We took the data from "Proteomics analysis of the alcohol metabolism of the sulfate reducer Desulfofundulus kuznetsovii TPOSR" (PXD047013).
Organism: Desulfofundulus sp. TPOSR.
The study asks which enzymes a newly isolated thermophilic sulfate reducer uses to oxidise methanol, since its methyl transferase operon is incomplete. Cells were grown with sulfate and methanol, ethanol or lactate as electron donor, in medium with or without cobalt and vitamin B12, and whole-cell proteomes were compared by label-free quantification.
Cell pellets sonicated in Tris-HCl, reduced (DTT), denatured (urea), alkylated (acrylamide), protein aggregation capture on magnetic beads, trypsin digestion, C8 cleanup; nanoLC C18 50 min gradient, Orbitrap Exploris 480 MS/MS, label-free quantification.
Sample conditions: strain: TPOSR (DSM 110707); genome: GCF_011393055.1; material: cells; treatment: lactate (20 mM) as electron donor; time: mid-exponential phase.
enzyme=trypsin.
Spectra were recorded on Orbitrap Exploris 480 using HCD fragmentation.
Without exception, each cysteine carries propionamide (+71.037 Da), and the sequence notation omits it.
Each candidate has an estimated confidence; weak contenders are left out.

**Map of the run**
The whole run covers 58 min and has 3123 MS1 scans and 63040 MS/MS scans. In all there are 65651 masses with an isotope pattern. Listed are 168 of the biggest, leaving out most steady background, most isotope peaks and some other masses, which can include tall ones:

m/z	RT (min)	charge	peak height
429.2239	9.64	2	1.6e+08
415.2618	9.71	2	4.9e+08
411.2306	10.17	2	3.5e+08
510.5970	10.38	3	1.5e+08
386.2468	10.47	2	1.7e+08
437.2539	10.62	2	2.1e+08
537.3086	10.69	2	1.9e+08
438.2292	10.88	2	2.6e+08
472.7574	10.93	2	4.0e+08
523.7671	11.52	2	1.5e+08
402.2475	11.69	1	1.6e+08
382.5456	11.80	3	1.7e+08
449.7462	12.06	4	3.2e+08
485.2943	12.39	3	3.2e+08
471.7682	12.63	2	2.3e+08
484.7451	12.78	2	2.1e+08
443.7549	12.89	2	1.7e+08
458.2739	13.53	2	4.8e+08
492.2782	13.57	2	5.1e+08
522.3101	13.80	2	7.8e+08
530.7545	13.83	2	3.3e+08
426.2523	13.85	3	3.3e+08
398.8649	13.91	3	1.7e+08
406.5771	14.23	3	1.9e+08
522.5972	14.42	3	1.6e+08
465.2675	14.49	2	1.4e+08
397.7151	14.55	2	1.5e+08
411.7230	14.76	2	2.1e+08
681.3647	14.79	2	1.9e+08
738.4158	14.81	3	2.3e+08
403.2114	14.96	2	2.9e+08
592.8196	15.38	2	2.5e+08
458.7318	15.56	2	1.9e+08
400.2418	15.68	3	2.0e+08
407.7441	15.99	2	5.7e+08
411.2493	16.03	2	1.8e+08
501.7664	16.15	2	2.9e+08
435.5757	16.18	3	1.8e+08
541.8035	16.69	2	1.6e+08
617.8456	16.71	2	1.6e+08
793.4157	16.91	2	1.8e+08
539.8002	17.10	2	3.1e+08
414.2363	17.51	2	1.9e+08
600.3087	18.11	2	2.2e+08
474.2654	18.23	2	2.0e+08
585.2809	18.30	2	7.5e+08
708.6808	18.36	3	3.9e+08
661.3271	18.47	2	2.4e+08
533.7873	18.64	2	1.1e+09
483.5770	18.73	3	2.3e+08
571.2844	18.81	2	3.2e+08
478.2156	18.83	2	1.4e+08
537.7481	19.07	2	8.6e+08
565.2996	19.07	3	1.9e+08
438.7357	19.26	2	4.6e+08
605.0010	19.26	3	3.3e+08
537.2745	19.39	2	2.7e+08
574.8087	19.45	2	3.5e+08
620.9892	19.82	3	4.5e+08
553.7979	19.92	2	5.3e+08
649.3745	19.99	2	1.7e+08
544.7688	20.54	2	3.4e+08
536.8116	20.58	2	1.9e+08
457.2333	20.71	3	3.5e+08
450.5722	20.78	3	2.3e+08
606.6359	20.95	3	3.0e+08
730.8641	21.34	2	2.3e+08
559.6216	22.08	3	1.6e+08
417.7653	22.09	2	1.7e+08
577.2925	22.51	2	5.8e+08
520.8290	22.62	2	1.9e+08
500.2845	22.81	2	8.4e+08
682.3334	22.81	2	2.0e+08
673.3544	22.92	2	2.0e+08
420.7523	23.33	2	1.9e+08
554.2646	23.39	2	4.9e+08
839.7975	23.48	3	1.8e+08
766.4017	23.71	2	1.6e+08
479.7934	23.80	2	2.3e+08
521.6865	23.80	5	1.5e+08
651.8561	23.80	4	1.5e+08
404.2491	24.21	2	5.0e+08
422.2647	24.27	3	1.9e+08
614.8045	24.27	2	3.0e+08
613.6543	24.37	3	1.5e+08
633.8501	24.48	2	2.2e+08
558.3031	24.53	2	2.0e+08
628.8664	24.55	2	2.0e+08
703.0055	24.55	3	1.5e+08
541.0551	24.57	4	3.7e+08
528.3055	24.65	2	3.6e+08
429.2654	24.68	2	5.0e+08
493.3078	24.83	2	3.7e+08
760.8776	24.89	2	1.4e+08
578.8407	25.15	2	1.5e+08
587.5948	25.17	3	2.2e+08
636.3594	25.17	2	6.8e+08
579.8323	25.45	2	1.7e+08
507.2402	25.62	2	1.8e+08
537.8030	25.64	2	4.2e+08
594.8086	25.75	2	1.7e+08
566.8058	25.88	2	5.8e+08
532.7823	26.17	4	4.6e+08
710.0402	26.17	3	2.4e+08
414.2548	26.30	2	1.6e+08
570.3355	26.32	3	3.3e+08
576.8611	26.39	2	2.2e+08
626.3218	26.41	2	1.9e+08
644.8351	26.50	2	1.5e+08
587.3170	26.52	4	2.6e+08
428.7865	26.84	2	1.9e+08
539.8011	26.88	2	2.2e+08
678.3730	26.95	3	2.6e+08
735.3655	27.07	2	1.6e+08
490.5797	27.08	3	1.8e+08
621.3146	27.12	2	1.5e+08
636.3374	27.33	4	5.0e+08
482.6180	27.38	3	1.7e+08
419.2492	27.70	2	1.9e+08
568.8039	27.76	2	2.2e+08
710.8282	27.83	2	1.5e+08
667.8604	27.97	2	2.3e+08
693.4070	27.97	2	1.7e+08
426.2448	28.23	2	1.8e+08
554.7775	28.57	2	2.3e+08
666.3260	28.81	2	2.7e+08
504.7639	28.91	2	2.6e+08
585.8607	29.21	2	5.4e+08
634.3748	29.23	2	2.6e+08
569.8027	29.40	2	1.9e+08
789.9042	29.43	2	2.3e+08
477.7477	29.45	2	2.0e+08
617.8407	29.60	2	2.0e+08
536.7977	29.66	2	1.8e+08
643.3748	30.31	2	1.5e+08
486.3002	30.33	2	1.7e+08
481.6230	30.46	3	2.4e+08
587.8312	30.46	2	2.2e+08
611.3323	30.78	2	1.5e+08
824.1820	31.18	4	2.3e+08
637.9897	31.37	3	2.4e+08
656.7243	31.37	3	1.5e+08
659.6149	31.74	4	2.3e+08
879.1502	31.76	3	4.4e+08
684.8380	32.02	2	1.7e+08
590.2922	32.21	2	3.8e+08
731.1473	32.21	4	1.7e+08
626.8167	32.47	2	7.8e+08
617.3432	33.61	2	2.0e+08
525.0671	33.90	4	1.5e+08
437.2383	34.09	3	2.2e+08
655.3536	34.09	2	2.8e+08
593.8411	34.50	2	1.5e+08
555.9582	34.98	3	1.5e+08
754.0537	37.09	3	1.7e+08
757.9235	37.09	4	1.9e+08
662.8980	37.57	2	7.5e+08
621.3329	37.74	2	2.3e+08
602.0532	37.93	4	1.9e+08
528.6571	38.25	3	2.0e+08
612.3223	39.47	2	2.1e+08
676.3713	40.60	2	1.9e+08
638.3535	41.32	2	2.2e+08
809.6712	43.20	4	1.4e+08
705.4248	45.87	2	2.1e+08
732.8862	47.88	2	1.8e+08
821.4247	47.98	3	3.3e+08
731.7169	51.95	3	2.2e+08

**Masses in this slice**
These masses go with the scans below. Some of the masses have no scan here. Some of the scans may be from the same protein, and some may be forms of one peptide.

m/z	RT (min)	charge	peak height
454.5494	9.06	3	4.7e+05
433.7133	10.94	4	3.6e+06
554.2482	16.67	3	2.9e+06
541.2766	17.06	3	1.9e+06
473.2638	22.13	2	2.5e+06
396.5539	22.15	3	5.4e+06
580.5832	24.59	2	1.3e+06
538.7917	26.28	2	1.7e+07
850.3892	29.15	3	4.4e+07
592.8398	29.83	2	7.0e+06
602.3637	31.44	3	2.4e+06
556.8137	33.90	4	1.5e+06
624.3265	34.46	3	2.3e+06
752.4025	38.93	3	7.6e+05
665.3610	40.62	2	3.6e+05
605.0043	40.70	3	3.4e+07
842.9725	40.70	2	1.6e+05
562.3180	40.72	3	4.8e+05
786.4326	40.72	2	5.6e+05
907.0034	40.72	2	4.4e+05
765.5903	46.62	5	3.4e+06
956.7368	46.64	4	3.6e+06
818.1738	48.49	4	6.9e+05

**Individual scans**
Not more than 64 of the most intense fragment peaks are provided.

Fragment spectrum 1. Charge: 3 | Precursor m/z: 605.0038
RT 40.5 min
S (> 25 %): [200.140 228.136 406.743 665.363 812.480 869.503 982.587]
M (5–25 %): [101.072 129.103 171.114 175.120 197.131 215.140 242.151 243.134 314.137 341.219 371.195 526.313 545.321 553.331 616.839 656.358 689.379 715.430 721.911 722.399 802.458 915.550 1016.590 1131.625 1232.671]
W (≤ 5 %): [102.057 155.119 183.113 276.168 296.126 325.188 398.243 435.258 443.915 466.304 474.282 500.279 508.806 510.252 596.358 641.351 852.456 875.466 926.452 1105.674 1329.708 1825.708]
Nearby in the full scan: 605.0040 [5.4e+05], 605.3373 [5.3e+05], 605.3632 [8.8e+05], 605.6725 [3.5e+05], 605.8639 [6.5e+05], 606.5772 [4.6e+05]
Ranked matches:
- GALELPTDTLLYHLTR [near certain, 99%]
From: Formate dehydrogenase (GFC01_04340, A0A6N7INC2, Desulfofundulus thermobenzoicus)
Fragment matches: 101.072 [a2], 102.057 [imm E], 175.120 [y1], 242.151 [b3], 276.168 [y2], 296.126 [int. PTD-H2O], 314.137 [int. PTD], 371.195 [b4], 508.806 [y8²⁺], 526.313 [y4], 616.839 [y10²⁺], 641.351 [int. PTDTLL], 656.358 [y11-H2O²⁺], 665.363 [y11²⁺], 689.379 [y5], 721.911 [y12²⁺], 802.458 [y6], 915.550 [y7], 1016.590 [y8], 1131.625 [y9], 1232.671 [y10], 1329.708 [y11]

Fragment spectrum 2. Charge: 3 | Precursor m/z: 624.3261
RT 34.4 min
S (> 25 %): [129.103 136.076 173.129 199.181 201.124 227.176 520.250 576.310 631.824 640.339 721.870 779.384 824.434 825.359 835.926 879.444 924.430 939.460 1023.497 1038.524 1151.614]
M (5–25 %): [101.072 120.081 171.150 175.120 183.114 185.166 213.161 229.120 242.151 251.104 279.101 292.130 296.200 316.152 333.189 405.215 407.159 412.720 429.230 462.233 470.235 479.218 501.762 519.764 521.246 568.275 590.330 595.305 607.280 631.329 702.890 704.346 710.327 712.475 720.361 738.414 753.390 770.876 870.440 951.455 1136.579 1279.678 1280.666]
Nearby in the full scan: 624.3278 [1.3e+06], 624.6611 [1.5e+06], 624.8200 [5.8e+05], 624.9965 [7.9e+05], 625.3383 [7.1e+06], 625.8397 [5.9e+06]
Ranked matches:
- LSLDYQIVDAYKEASR [near certain, 99%]
From: Methyl-accepting chemotaxis protein (SAMN02745219_01764, A0A1M6GK84, Desulfofundulus thermosubterraneus)
Fragment matches: 101.072 [imm Q], 136.076 [imm Y], 173.129 [a2], 175.120 [y1], 183.114 [b2-H2O], 185.166 [int. IV-CO], 201.124 [b2], 213.161 [int. IV], 229.120 [int. LD], 242.151 [int. QI], 251.104 [int. DY-CO], 279.101 [int. DY], 292.130 [int. YQ], 296.200 [b3-H2O], 316.152 [int. SLD], 333.189 [y3], 405.215 [int. YQI], 407.159 [int. DYQ], 412.720 [y7²⁺], 462.233 [y4], 470.235 [y8²⁺], 479.218 [int. SLDY], 519.764 [y9²⁺], 576.310 [y10²⁺], 590.330 [y5], 631.329 [y11-H2O²⁺], 631.824 [y11-NH3²⁺], 640.339 [y11²⁺], 720.361 [b6], 721.870 [y12²⁺], 753.390 [y6], 770.876 [y13-NH3²⁺], 779.384 [y13²⁺], 824.434 [y7], 835.926 [y14²⁺], 870.440 [y15-H2O²⁺], 879.444 [y15²⁺], 939.460 [y8], 1038.524 [y9], 1151.614 [y10], 1279.678 [y11]

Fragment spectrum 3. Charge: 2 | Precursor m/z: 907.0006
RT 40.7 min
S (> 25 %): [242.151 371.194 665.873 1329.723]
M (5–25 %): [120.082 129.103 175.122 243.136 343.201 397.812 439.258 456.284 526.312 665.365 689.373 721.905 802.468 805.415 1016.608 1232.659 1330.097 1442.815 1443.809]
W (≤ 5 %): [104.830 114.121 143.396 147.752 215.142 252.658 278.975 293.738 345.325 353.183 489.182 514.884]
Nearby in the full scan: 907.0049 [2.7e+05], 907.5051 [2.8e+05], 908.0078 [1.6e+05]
Same neutral mass as scan 1, in a different charge state and at about the same time. Recurring here: scan 1's y4, y5, y6, y8, y10, y11, y11²⁺ and y12²⁺.
Ranked matches:
- GALELPTDTLLYHLTR [near certain, 99%]
From: Formate dehydrogenase (GFC01_04340, A0A6N7INC2, Desulfofundulus thermobenzoicus)
Fragment matches: 175.122 [y1], 215.142 [int. TL], 242.151 [b3], 243.136 [int. LE], 343.201 [a4], 353.183 [b4-H2O], 371.194 [b4], 526.312 [y4], 665.365 [y11²⁺], 689.373 [y5], 721.905 [y12²⁺], 802.468 [y6], 1016.608 [y8], 1232.659 [y10], 1329.723 [y11], 1442.815 [y12], 1443.809 [y12 iso1]

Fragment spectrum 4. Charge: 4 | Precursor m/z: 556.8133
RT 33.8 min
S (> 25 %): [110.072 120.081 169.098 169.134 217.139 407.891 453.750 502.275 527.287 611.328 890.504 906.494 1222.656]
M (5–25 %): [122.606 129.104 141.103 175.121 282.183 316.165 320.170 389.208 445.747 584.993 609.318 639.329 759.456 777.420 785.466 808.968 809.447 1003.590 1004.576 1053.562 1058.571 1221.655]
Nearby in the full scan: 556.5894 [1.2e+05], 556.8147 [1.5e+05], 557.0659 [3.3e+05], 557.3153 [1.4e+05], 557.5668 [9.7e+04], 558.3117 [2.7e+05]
Ranked matches:
- IMNIHPALLPAFPGLHAQQR [near certain, 99%]
From: Phosphoribosylglycinamide formyltransferase (purN, A0A1M6IVC9, Desulfofundulus thermosubterraneus)
Fragment matches: 110.072 [imm H], 120.081 [imm F], 141.103 [int. PA-CO], 169.098 [int. PA], 175.121 [y1], 217.139 [a2], 282.183 [int. PAL], 316.165 [int. PAF], 320.170 [y5²⁺], 389.208 [b7²⁺], 407.891 [y11³⁺], 445.747 [b8²⁺], 453.750 [y8²⁺], 502.275 [y4], 527.287 [y9²⁺], 584.993 [y16³⁺], 609.318 [b5], 611.328 [y11²⁺], 639.329 [y5], 777.420 [b7], 809.447 [y7], 890.504 [b8], 906.494 [y8], 1003.590 [b9], 1053.562 [y9], 1221.655 [y11], 1222.656 [y11 iso1]

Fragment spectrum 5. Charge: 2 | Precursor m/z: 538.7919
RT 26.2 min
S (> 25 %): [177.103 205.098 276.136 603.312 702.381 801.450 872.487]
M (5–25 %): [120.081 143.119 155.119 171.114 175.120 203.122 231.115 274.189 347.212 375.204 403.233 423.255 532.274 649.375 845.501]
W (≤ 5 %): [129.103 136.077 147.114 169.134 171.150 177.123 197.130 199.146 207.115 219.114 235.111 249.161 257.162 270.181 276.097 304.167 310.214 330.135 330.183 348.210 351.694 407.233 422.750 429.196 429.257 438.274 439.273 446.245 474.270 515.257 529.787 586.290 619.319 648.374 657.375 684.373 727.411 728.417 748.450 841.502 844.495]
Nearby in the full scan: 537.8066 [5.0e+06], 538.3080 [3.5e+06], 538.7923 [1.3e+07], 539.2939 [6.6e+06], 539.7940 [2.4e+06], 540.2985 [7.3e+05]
Ranked matches:
- GFAVVAEEVR [near certain, 99%]
From: Methyl-accepting chemotaxis protein (SAMN02745219_01764, A0A1M6GK84, Desulfofundulus thermosubterraneus)
Fragment matches: 120.081 [imm F], 143.119 [int. AV-CO], 171.114 [int. AV], 171.150 [int. VV-CO], 175.120 [y1], 177.103 [a2], 199.146 [int. VV], 205.098 [b2], 219.114 [int. FA], 257.162 [y2-NH3], 270.181 [int. AVV], 274.189 [y2], 276.136 [b3], 347.212 [a4], 351.694 [y6²⁺], 375.204 [b4], 403.233 [y3], 474.270 [b5], 529.787 [p-H2O²⁺], 532.274 [y4], 586.290 [y5-NH3], 603.312 [y5], 684.373 [y6-H2O], 702.381 [y6], 801.450 [y7], 872.487 [y8]

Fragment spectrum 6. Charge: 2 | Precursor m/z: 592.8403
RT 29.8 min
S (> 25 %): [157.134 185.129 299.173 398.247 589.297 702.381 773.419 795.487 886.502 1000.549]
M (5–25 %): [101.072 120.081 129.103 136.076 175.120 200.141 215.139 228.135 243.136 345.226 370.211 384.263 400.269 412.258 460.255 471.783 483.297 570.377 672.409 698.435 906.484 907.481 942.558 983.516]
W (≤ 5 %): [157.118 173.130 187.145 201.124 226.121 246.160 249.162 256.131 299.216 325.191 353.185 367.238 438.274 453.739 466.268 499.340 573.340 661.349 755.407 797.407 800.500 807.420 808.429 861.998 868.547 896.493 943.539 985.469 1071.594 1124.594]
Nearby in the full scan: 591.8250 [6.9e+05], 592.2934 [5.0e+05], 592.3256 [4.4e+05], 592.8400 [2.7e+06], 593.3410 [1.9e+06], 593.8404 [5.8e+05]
Ranked matches:
- AINLAIEDVAR [near certain, 99%]
From: Methyl-accepting chemotaxis protein (SAMN02745219_01764, A0A1M6GK84, Desulfofundulus thermosubterraneus)
Fragment matches: 157.134 [a2], 175.120 [y1], 185.129 [b2], 200.141 [int. IN-CO], 215.139 [int. IE-CO], 228.135 [int. IN], 243.136 [int. IE], 246.160 [y2], 299.173 [b3], 345.226 [y3], 384.263 [a4], 412.258 [b4], 460.255 [y4], 466.268 [b5-NH3], 483.297 [b5], 589.297 [y5], 702.381 [y6], 755.407 [y7-H2O], 773.419 [y7], 886.502 [y8], 983.516 [y9-NH3], 1000.549 [y9]

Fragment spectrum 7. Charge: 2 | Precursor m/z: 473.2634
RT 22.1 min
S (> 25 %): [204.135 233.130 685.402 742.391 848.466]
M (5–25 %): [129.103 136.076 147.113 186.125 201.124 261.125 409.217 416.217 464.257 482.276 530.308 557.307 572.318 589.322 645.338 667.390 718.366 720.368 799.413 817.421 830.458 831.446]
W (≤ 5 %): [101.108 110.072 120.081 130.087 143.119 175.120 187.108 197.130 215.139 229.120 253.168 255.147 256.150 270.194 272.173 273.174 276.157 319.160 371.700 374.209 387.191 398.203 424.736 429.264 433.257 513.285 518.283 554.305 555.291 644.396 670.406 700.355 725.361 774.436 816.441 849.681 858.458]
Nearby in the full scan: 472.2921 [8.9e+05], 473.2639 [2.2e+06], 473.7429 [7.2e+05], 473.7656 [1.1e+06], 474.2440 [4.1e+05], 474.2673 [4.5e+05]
Ranked matches:
- PYLRPDGK [near certain, 99%]
From: S-adenosylmethionine synthase (metK, A0A1M6I210, Desulfofundulus thermosubterraneus)
Fragment matches: 101.108 [imm K], 129.103 [y1-H2O], 130.087 [y1-NH3], 136.076 [imm Y], 147.113 [y1], 186.125 [y2-H2O], 187.108 [y2-NH3], 204.135 [y2], 233.130 [a2], 261.125 [b2], 270.194 [int. LR], 319.160 [y3], 371.700 [b6²⁺], 374.209 [b3], 398.203 [y4-H2O], 416.217 [y4], 424.736 [y7²⁺], 433.257 [int. YLR], 464.257 [p-H2O²⁺], 482.276 [int. LRPD], 513.285 [b4-NH3], 530.308 [b4], 554.305 [y5-H2O], 555.291 [y5-NH3], 572.318 [y5], 667.390 [y6-H2O], 685.402 [y6], 725.361 [b6-NH3], 742.391 [b6], 799.413 [b7], 830.458 [y7-H2O], 831.446 [y7-NH3], 848.466 [y7]

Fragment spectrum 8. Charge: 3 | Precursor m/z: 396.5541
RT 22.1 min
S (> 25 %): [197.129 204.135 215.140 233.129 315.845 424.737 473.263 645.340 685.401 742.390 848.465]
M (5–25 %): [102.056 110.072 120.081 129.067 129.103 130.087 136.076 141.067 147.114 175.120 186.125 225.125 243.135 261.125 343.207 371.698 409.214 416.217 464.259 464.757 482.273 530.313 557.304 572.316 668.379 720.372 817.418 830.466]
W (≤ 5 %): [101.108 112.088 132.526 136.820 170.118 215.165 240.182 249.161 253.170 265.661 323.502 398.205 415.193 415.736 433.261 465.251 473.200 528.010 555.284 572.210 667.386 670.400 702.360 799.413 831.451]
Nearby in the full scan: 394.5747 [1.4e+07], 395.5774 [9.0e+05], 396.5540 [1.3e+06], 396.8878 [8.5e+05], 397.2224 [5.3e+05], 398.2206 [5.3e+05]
Ranked matches:
- EIPYLRPDGK [toss-up, 50%]
- ELPYLRPDGK [toss-up, 50%]
From: S-adenosylmethionine synthase (metK, A0A1M6I210, Desulfofundulus thermosubterraneus)
Fragment matches for the first candidate: 101.108 [imm K], 102.056 [a1], 112.088 [imm R-NH3], 129.103 [y1-H2O], 130.087 [y1-NH3], 136.076 [imm Y], 147.114 [y1], 186.125 [y2-H2O], 204.135 [y2], 215.140 [a2], 225.125 [b2-H2O], 233.129 [int. PY-CO], 243.135 [b2], 261.125 [int. PY], 315.845 [y8³⁺], 343.207 [y6²⁺], 398.205 [y4-H2O], 415.736 [y7-H2O²⁺], 416.217 [y4], 424.737 [y7²⁺], 433.261 [int. YLR], 464.259 [y8-H2O²⁺], 464.757 [y8-H2O²⁺ iso1], 473.263 [y8²⁺], 482.273 [int. LRPD], 530.313 [int. PYLR], 572.316 [y5], 667.386 [y6-H2O], 668.379 [y6-NH3], 685.401 [y6], 742.390 [int. PYLRPD], 848.465 [y7]

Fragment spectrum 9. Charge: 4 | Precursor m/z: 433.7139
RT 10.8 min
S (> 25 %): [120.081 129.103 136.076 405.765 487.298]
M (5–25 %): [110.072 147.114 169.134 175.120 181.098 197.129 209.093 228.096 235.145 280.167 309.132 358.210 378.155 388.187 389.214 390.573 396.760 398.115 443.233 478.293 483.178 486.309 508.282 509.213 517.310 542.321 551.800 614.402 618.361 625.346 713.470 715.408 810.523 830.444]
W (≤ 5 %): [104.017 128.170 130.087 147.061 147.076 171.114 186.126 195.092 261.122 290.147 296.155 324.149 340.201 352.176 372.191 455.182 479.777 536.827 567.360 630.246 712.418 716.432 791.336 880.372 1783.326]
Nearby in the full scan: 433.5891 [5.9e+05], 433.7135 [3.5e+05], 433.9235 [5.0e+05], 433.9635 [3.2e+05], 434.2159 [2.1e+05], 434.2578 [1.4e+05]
Ranked matches:
- HGGGCFSGKDPTKVDR [near certain, 99%]
From: S-adenosylmethionine synthase (metK, A0A1M6I210, Desulfofundulus thermosubterraneus)
Fragment matches: 110.072 [imm H], 120.081 [imm F], 175.120 [y1], 195.092 [b2], 290.147 [y2], 309.132 [b4], 358.210 [y6²⁺], 372.191 [y3-NH3], 388.187 [int. SGKD], 389.214 [y3], 455.182 [a5], 479.777 [y8²⁺], 483.178 [b5], 508.282 [y9²⁺], 509.213 [b10²⁺], 517.310 [y4], 551.800 [y10²⁺], 618.361 [y5], 625.346 [y11²⁺], 630.246 [b6], 715.408 [y6], 830.444 [y7]

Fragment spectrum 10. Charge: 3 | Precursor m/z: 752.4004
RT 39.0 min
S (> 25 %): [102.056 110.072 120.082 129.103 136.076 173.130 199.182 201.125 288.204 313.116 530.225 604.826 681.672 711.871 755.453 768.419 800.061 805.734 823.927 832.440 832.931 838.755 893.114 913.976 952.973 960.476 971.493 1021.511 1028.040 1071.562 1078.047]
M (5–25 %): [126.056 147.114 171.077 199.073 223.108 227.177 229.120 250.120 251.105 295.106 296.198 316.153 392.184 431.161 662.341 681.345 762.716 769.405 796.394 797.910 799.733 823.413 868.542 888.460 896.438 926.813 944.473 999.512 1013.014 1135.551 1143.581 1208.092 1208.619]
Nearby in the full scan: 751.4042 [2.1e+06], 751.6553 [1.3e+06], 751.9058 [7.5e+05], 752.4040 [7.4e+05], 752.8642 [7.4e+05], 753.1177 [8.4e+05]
Against scan 2, this peptide measures about 384.22 Da heavier. Recurring here: that scan's b2. Shifted by that mass, divided by the ion's charge: scan 2's y7²⁺ to 604.826 (y10²⁺ here), y8²⁺ to 662.341 (y11²⁺ here), y9²⁺ to 711.871 (y12²⁺ here), y10²⁺ to 768.419 (y13²⁺ here), y11²⁺ to 832.440 (y14²⁺ here).
Ranked matches:
- LSLDYQIVDAYKEASRDLR [near certain, 99%]
From: Methyl-accepting chemotaxis protein (SAMN02745219_01764, A0A1M6GK84, Desulfofundulus thermosubterraneus)
Fragment matches: 102.056 [imm E], 136.076 [imm Y], 173.130 [a2], 201.125 [b2], 229.120 [int. LD], 288.204 [y2], 296.198 [b3-H2O], 316.153 [int. SLD], 392.184 [int. LDY], 604.826 [y10²⁺], 662.341 [y11²⁺], 711.871 [y12²⁺], 768.419 [y13²⁺], 796.394 [b14-H2O²⁺], 823.927 [y14-NH3²⁺], 832.440 [y14²⁺], 913.976 [y15²⁺], 971.493 [y16²⁺], 1028.040 [y17²⁺], 1071.562 [y18²⁺]

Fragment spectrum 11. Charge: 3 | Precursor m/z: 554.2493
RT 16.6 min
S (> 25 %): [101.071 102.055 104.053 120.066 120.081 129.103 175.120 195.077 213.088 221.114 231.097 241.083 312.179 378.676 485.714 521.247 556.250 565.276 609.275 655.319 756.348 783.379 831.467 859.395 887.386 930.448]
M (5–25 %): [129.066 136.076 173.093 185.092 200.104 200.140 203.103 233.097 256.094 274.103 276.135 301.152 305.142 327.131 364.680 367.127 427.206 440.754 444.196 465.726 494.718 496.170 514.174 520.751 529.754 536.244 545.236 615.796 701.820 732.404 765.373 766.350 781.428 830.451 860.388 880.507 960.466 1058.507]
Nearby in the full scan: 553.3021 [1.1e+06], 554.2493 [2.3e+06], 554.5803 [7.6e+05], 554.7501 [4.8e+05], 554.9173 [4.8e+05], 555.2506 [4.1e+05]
Ranked matches: no confident match

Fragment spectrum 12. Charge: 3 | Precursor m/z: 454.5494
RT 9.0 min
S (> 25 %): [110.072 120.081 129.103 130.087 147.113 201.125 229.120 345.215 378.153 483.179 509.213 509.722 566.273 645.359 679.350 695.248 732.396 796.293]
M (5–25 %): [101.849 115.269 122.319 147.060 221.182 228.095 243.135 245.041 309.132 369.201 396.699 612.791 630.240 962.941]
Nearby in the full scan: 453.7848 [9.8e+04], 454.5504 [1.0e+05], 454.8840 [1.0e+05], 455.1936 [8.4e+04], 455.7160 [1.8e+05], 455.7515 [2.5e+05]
Relative to scan 9, this peptide measures about 370.20 Da lighter. Shared peaks include scan 9's b4, b5 and b10²⁺. Moved by the same mass: scan 9's y4 to 147.113 (y1 here), y6 to 345.215 (y3 here).
Ranked matches:
- HGGGCFSGKDPTK [near certain, 99%]
From: S-adenosylmethionine synthase (metK, A0A1M6I210, Desulfofundulus thermosubterraneus)
Fragment matches: 110.072 [imm H], 120.081 [imm F], 129.103 [y1-H2O], 130.087 [y1-NH3], 147.113 [y1], 309.132 [b4], 345.215 [y3], 483.179 [b5], 509.213 [b10²⁺], 612.791 [y12²⁺], 645.359 [y6], 732.396 [y7]

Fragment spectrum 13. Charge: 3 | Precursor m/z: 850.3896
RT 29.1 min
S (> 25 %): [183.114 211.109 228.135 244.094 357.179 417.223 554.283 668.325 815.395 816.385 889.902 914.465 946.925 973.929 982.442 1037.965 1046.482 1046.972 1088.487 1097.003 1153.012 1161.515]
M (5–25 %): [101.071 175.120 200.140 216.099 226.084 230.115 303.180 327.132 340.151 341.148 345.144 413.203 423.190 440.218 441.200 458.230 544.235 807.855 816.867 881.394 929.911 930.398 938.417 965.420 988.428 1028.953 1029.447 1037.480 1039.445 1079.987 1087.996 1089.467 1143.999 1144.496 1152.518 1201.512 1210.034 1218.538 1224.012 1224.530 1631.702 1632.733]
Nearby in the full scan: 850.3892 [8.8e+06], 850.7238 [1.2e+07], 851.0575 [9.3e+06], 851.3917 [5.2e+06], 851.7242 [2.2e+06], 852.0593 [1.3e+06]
Ranked matches: unknown

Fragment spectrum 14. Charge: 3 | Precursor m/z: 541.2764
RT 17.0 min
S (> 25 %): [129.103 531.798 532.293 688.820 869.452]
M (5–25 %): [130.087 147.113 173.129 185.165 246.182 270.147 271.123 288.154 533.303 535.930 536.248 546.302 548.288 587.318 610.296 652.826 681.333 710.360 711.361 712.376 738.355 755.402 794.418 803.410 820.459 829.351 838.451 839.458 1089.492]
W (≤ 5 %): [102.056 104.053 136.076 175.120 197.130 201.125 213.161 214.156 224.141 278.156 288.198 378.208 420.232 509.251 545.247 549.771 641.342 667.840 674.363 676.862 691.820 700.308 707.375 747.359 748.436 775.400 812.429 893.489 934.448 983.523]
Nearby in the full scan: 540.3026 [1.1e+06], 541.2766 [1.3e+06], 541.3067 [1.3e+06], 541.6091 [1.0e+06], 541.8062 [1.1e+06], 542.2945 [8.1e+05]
Ranked matches:
- MRPEGEELRYDVK [near certain, 99%]
From: non-specific serine/threonine protein kinase (SAMN02745219_01301, A0A1M6EVT3, Desulfofundulus thermosubterraneus)
Fragment matches: 102.056 [imm E], 104.053 [imm M], 129.103 [y1-H2O], 130.087 [y1-NH3], 136.076 [imm Y], 147.113 [y1], 246.182 [y2], 271.123 [b2-NH3], 288.154 [b2], 548.288 [int. LRYD], 549.771 [b9²⁺], 610.296 [y10-H2O²⁺], 667.840 [y11²⁺], 688.820 [b11²⁺], 700.308 [b6], 738.355 [b12²⁺], 829.351 [b7]

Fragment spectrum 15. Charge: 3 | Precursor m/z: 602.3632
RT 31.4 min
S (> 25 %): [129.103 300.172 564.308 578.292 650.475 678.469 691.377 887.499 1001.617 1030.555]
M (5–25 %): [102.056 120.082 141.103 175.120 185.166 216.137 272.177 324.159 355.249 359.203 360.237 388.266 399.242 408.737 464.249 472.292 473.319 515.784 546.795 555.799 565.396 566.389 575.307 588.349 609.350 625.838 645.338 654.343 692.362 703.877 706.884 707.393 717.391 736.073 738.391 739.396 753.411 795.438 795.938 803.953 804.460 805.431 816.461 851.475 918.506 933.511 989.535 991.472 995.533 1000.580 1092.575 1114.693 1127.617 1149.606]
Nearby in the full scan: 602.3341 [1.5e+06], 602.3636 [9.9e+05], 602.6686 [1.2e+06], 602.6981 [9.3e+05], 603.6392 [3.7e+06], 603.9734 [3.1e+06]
Ranked matches:
- VVRPIIPPELLNSTTR [near certain, 99%]
From: S-adenosylmethionine synthase (metK, A0A1M6I210, Desulfofundulus thermosubterraneus)
Fragment matches: 102.056 [imm E], 175.120 [y1], 324.159 [int. PPE], 355.249 [b3], 359.203 [y3-H2O], 388.266 [b7²⁺], 464.249 [y4], 515.784 [y9²⁺], 555.799 [y10-NH3²⁺], 564.308 [y10²⁺], 578.292 [y5], 650.475 [a6], 678.469 [b6], 691.377 [y6], 804.460 [y7], 933.511 [y8], 1001.617 [b9], 1030.555 [y9], 1114.693 [b10], 1127.617 [y10]
Another precursor seems to contribute: SKITDM(+15.99)LLAVEDIGKR/3 at m/z 602.34, with 216.137 [b2], 360.237 [y3], 473.319 [y4], 588.349 [y5], 717.391 [y6], 816.461 [y7], 887.499 [y8], 918.506 [b8], 989.535 [b9], 1000.580 [y9]

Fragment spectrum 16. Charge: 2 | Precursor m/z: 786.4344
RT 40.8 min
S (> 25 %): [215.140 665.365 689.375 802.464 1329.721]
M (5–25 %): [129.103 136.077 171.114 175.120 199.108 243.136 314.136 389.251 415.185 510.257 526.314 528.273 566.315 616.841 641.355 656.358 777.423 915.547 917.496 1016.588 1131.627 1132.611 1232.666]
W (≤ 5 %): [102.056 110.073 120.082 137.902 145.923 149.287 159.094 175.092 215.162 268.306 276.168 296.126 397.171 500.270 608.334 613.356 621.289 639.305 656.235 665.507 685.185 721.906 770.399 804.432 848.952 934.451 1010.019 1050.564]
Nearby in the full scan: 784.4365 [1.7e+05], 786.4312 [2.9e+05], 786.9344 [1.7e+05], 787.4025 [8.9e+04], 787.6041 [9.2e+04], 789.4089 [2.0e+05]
Against scan 3, the neutral mass is about 241.13 Da lighter. The two peak together, so the shorter may have broken off the longer in the ion source. Recurring here: that scan's y4, y5, y6, y8, y10, y11, y11²⁺ and y12²⁺.
Ranked matches:
- ELPTDTLLYHLTR [very likely, 90%]
From: Formate dehydrogenase (GFC01_04340, A0A6N7INC2, Desulfofundulus thermobenzoicus)
Fragment matches: 102.056 [a1], 110.073 [imm H], 136.077 [imm Y], 171.114 [int. PT-CO], 175.120 [y1], 199.108 [int. PT], 215.140 [a2], 243.136 [b2], 276.168 [y2], 296.126 [int. PTD-H2O], 314.136 [int. PTD], 389.251 [y3], 415.185 [int. PTDT], 526.314 [y4], 528.273 [int. PTDTL], 566.315 [y9²⁺], 608.334 [y10-NH3²⁺], 616.841 [y10²⁺], 639.305 [b6-H2O], 641.355 [int. PTDTLL], 656.358 [y11-H2O²⁺], 665.365 [y11²⁺], 689.375 [y5], 721.906 [y12²⁺], 770.399 [b7], 777.423 [p-H2O²⁺], 802.464 [y6], 915.547 [y7], 1016.588 [y8], 1131.627 [y9], 1232.666 [y10], 1329.721 [y11]

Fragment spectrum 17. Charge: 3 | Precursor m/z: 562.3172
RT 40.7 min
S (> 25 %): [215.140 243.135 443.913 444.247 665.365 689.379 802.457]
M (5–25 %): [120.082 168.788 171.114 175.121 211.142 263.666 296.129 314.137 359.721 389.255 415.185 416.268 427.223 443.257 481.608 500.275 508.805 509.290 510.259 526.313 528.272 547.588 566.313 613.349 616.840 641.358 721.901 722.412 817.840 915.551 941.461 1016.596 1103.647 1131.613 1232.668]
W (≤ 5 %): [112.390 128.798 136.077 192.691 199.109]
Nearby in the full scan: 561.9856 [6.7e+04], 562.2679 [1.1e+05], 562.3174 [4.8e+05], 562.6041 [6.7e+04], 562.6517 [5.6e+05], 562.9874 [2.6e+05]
Relative to scan 16, the neutral mass is about 113.08 Da heavier. The two peak together, so the shorter may have broken off the longer in the ion source. The peaks in common include scan 16's y7, y8, y9, y9²⁺, y10, y10²⁺, y11²⁺ and y12²⁺.
Ranked matches:
- LELPTDTLLYHLTR [near certain, 99%]
From: Formate dehydrogenase (GFC01_04340, A0A6N7INC2, Desulfofundulus thermobenzoicus)
Fragment matches: 136.077 [imm Y], 171.114 [int. PT-CO], 175.121 [y1], 199.109 [int. PT], 215.140 [a2], 243.135 [b2], 314.137 [int. PTD], 389.255 [y3], 415.185 [int. PTDT], 427.223 [int. LPTD], 443.913 [y11³⁺], 444.247 [y11³⁺ iso1], 481.608 [y12³⁺], 508.805 [y8²⁺], 509.290 [y4-NH3], 526.313 [y4], 528.272 [int. PTDTL], 566.313 [y9²⁺], 616.840 [y10²⁺], 641.358 [int. PTDTLL], 665.365 [y11²⁺], 689.379 [y5], 721.901 [y12²⁺], 802.457 [y6], 915.551 [y7], 1016.596 [y8], 1131.613 [y9], 1232.668 [y10]

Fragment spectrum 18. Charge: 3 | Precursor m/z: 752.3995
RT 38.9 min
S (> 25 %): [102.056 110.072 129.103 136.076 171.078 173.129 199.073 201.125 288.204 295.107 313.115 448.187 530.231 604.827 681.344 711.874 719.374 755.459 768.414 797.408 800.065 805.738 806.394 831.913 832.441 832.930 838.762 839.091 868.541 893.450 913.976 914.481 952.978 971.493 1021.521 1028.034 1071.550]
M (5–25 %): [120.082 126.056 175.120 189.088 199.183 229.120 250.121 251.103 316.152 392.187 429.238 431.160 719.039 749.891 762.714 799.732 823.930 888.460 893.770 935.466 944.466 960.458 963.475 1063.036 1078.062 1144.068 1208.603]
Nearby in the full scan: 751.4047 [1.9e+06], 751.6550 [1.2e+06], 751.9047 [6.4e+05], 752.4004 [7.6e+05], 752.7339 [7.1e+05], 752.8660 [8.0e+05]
Same precursor as scan 10 and at about the same time. The peaks in common include scan 10's y10²⁺, y12²⁺, y13²⁺, y14²⁺, y15²⁺, y16²⁺, y17²⁺ and y18²⁺.
Ranked matches:
- LSLDYQIVDAYKEASRDLR [near certain, 99%]
From: Methyl-accepting chemotaxis protein (SAMN02745219_01764, A0A1M6GK84, Desulfofundulus thermosubterraneus)
Fragment matches: 102.056 [imm E], 136.076 [imm Y], 173.129 [a2], 175.120 [y1], 201.125 [b2], 288.204 [y2], 316.152 [int. SLD], 392.187 [int. LDY], 429.238 [b4], 604.827 [y10²⁺], 711.874 [y12²⁺], 768.414 [y13²⁺], 823.930 [y14-NH3²⁺], 832.441 [y14²⁺], 913.976 [y15²⁺], 914.481 [y15²⁺ iso1], 971.493 [y16²⁺], 1028.034 [y17²⁺], 1063.036 [y18-NH3²⁺], 1071.550 [y18²⁺]

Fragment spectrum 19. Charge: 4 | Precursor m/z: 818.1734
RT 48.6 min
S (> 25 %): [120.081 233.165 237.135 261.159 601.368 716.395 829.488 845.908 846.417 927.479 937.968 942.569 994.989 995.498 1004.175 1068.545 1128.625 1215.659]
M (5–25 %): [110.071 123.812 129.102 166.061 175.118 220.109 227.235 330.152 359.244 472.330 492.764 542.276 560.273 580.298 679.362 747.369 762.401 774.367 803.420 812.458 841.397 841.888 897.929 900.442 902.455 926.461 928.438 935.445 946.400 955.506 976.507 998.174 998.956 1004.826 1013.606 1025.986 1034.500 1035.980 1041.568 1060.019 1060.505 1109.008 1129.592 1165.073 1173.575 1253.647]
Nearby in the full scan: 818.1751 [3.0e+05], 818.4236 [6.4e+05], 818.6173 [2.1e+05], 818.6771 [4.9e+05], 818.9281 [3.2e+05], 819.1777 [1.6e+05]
Ranked matches:
- LFTSESVTEGHPDKVADQISDAILDEIIAR [very likely, 90%]
From: S-adenosylmethionine synthase (metK, A0A1M6I210, Desulfofundulus thermosubterraneus)
Fragment matches: 110.071 [imm H], 120.081 [imm F], 175.118 [y1], 233.165 [a2], 261.159 [b2], 359.244 [y3], 472.330 [y4], 560.273 [b5-H2O], 601.368 [y5], 716.395 [y6], 812.458 [y7-NH3], 829.488 [y7], 841.397 [b16-NH3²⁺], 942.569 [y8], 1013.606 [y9], 1041.568 [y19²⁺], 1128.625 [y10], 1129.592 [y21-H2O²⁺], 1215.659 [y11], 1253.647 [y23²⁺]

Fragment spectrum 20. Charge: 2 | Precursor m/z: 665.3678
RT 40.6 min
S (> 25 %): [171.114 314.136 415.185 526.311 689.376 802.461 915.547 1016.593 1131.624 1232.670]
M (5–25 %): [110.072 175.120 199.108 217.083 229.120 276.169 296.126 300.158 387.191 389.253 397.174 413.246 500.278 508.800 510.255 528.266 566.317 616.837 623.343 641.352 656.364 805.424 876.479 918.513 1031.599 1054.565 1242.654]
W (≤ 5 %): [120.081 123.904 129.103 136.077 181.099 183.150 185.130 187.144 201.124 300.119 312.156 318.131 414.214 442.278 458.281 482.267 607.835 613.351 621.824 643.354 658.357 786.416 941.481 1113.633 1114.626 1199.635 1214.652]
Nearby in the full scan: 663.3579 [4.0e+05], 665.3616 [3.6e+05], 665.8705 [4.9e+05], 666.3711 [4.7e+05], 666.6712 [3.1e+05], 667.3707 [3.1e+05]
Relative to scan 16, the neutral mass is about 242.13 Da lighter. Recurring here: that scan's y5, y6, y7, y8, y9, y9²⁺, y10 and y10²⁺. Shifted by that mass: that scan's b7 to 528.266 (b5 here).
Ranked matches:
- PTDTLLYHLTR [near certain, 99%]
From: Formate dehydrogenase (GFC01_04340, A0A6N7INC2, Desulfofundulus thermobenzoicus)
Fragment matches: 110.072 [imm H], 136.077 [imm Y], 171.114 [a2], 175.120 [y1], 181.099 [b2-H2O], 199.108 [b2], 217.083 [int. TD], 276.169 [y2], 296.126 [b3-H2O], 300.119 [int. TDT-H2O], 314.136 [b3], 318.131 [int. TDT], 387.191 [a4], 389.253 [y3], 397.174 [b4-H2O], 414.214 [int. LYH], 415.185 [b4], 458.281 [y7²⁺], 500.278 [a5], 508.800 [y8²⁺], 510.255 [b5-H2O], 526.311 [y4], 528.266 [b5], 566.317 [y9²⁺], 607.835 [y10-H2O²⁺], 616.837 [y10²⁺], 623.343 [b6-H2O], 641.352 [b6], 656.364 [p-H2O²⁺], 689.376 [y5], 786.416 [b7-H2O], 802.461 [y6], 915.547 [y7], 941.481 [b8], 1016.593 [y8], 1054.565 [b9], 1131.624 [y9], 1214.652 [y10-H2O], 1232.670 [y10]

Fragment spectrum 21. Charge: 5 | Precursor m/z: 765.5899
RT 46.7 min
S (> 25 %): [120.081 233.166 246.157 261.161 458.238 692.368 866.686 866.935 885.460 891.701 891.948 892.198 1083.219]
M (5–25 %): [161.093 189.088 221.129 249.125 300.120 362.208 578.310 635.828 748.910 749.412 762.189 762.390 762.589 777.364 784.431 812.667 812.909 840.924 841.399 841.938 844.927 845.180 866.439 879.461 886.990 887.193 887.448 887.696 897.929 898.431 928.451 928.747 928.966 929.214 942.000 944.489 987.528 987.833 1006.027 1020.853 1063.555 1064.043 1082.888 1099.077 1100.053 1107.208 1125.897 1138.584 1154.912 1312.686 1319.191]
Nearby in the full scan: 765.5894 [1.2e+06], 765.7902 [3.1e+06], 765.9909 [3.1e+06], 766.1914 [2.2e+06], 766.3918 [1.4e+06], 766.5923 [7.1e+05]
Ranked matches:
- LFTSESVTEGHPDKVADQISDAILDEIIARDPDAR [near certain, 99%]
From: S-adenosylmethionine synthase (metK, A0A1M6I210, Desulfofundulus thermosubterraneus)
Fragment matches: 120.081 [imm F], 161.093 [int. TS-CO], 189.088 [int. TS], 221.129 [int. FT-CO], 233.166 [a2], 246.157 [y2], 249.125 [int. FT], 261.161 [b2], 362.208 [b3], 458.238 [y4], 578.310 [y10²⁺], 635.828 [y11²⁺], 692.368 [y12²⁺], 748.910 [y13²⁺], 749.412 [y13²⁺ iso1], 762.189 [p-NH3⁵⁺], 762.390 [p-NH3⁵⁺ iso1], 762.589 [p-NH3⁵⁺ iso2], 784.431 [y14²⁺], 840.924 [b16-H2O²⁺], 841.938 [y15²⁺], 879.461 [y24³⁺], 885.460 [y16²⁺], 898.431 [b17-H2O²⁺], 942.000 [y17²⁺], 1006.027 [y18²⁺], 1020.853 [y28³⁺], 1063.555 [y19²⁺], 1082.888 [y30³⁺], 1083.219 [y30³⁺ iso1], 1125.897 [y31³⁺], 1138.584 [y10-NH3], 1154.912 [y32³⁺]

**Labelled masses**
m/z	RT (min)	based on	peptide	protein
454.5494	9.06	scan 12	HGGGCFSGKDPTK	metK
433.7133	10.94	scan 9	HGGGCFSGKDPTKVDR	metK
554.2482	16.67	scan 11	no label	-
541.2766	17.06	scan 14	MRPEGEELRYDVK	non-specific serine/threonine protein kinase (A0A1M6EVT3)
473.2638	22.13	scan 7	PYLRPDGK	metK
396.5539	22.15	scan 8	EIPYLRPDGK (I or L uncertain)	metK
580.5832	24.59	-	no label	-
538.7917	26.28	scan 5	GFAVVAEEVR	Methyl-accepting chemotaxis protein (A0A1M6GK84)
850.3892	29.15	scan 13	no label	-
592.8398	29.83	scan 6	AINLAIEDVAR	Methyl-accepting chemotaxis protein (A0A1M6GK84)
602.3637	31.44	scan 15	VVRPIIPPELLNSTTR	metK
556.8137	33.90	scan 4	IMNIHPALLPAFPGLHAQQR	purN
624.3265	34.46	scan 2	LSLDYQIVDAYKEASR	Methyl-accepting chemotaxis protein (A0A1M6GK84)
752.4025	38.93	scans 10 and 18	LSLDYQIVDAYKEASRDLR	Methyl-accepting chemotaxis protein (A0A1M6GK84)
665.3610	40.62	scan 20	PTDTLLYHLTR	Formate dehydrogenase (A0A6N7INC2)
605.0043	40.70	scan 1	GALELPTDTLLYHLTR	Formate dehydrogenase (A0A6N7INC2)
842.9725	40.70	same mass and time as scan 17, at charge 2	LELPTDTLLYHLTR	Formate dehydrogenase (A0A6N7INC2)
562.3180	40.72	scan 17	LELPTDTLLYHLTR	Formate dehydrogenase (A0A6N7INC2)
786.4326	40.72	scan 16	ELPTDTLLYHLTR	Formate dehydrogenase (A0A6N7INC2)
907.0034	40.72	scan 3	GALELPTDTLLYHLTR	Formate dehydrogenase (A0A6N7INC2)
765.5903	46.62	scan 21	LFTSESVTEGHPDKVADQISDAILDEIIARDPDAR	metK
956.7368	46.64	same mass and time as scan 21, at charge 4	LFTSESVTEGHPDKVADQISDAILDEIIARDPDAR	metK
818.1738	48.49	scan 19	LFTSESVTEGHPDKVADQISDAILDEIIAR	metK

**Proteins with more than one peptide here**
- Scans 1, 3, 16, 17 and 20: 4 peptides of Formate dehydrogenase (GFC01_04340, A0A6N7INC2, Desulfofundulus thermobenzoicus). These scans cover residues 296-311 of its 375 residues.
- Scans 2, 5, 6, 10 and 18: 4 peptides of Methyl-accepting chemotaxis protein (SAMN02745219_01764, A0A1M6GK84, Desulfofundulus thermosubterraneus). These scans cover residues 48-66, 390-399 and 453-463 of its 519 residues.
- Scans 7, 8, 9, 12, 15, 19 and 21: 7 peptides of S-adenosylmethionine synthase (metK, A0A1M6I210, Desulfofundulus thermosubterraneus). These scans cover residues 5-39, 168-177, 218-233 and 269-284 of its 396 residues.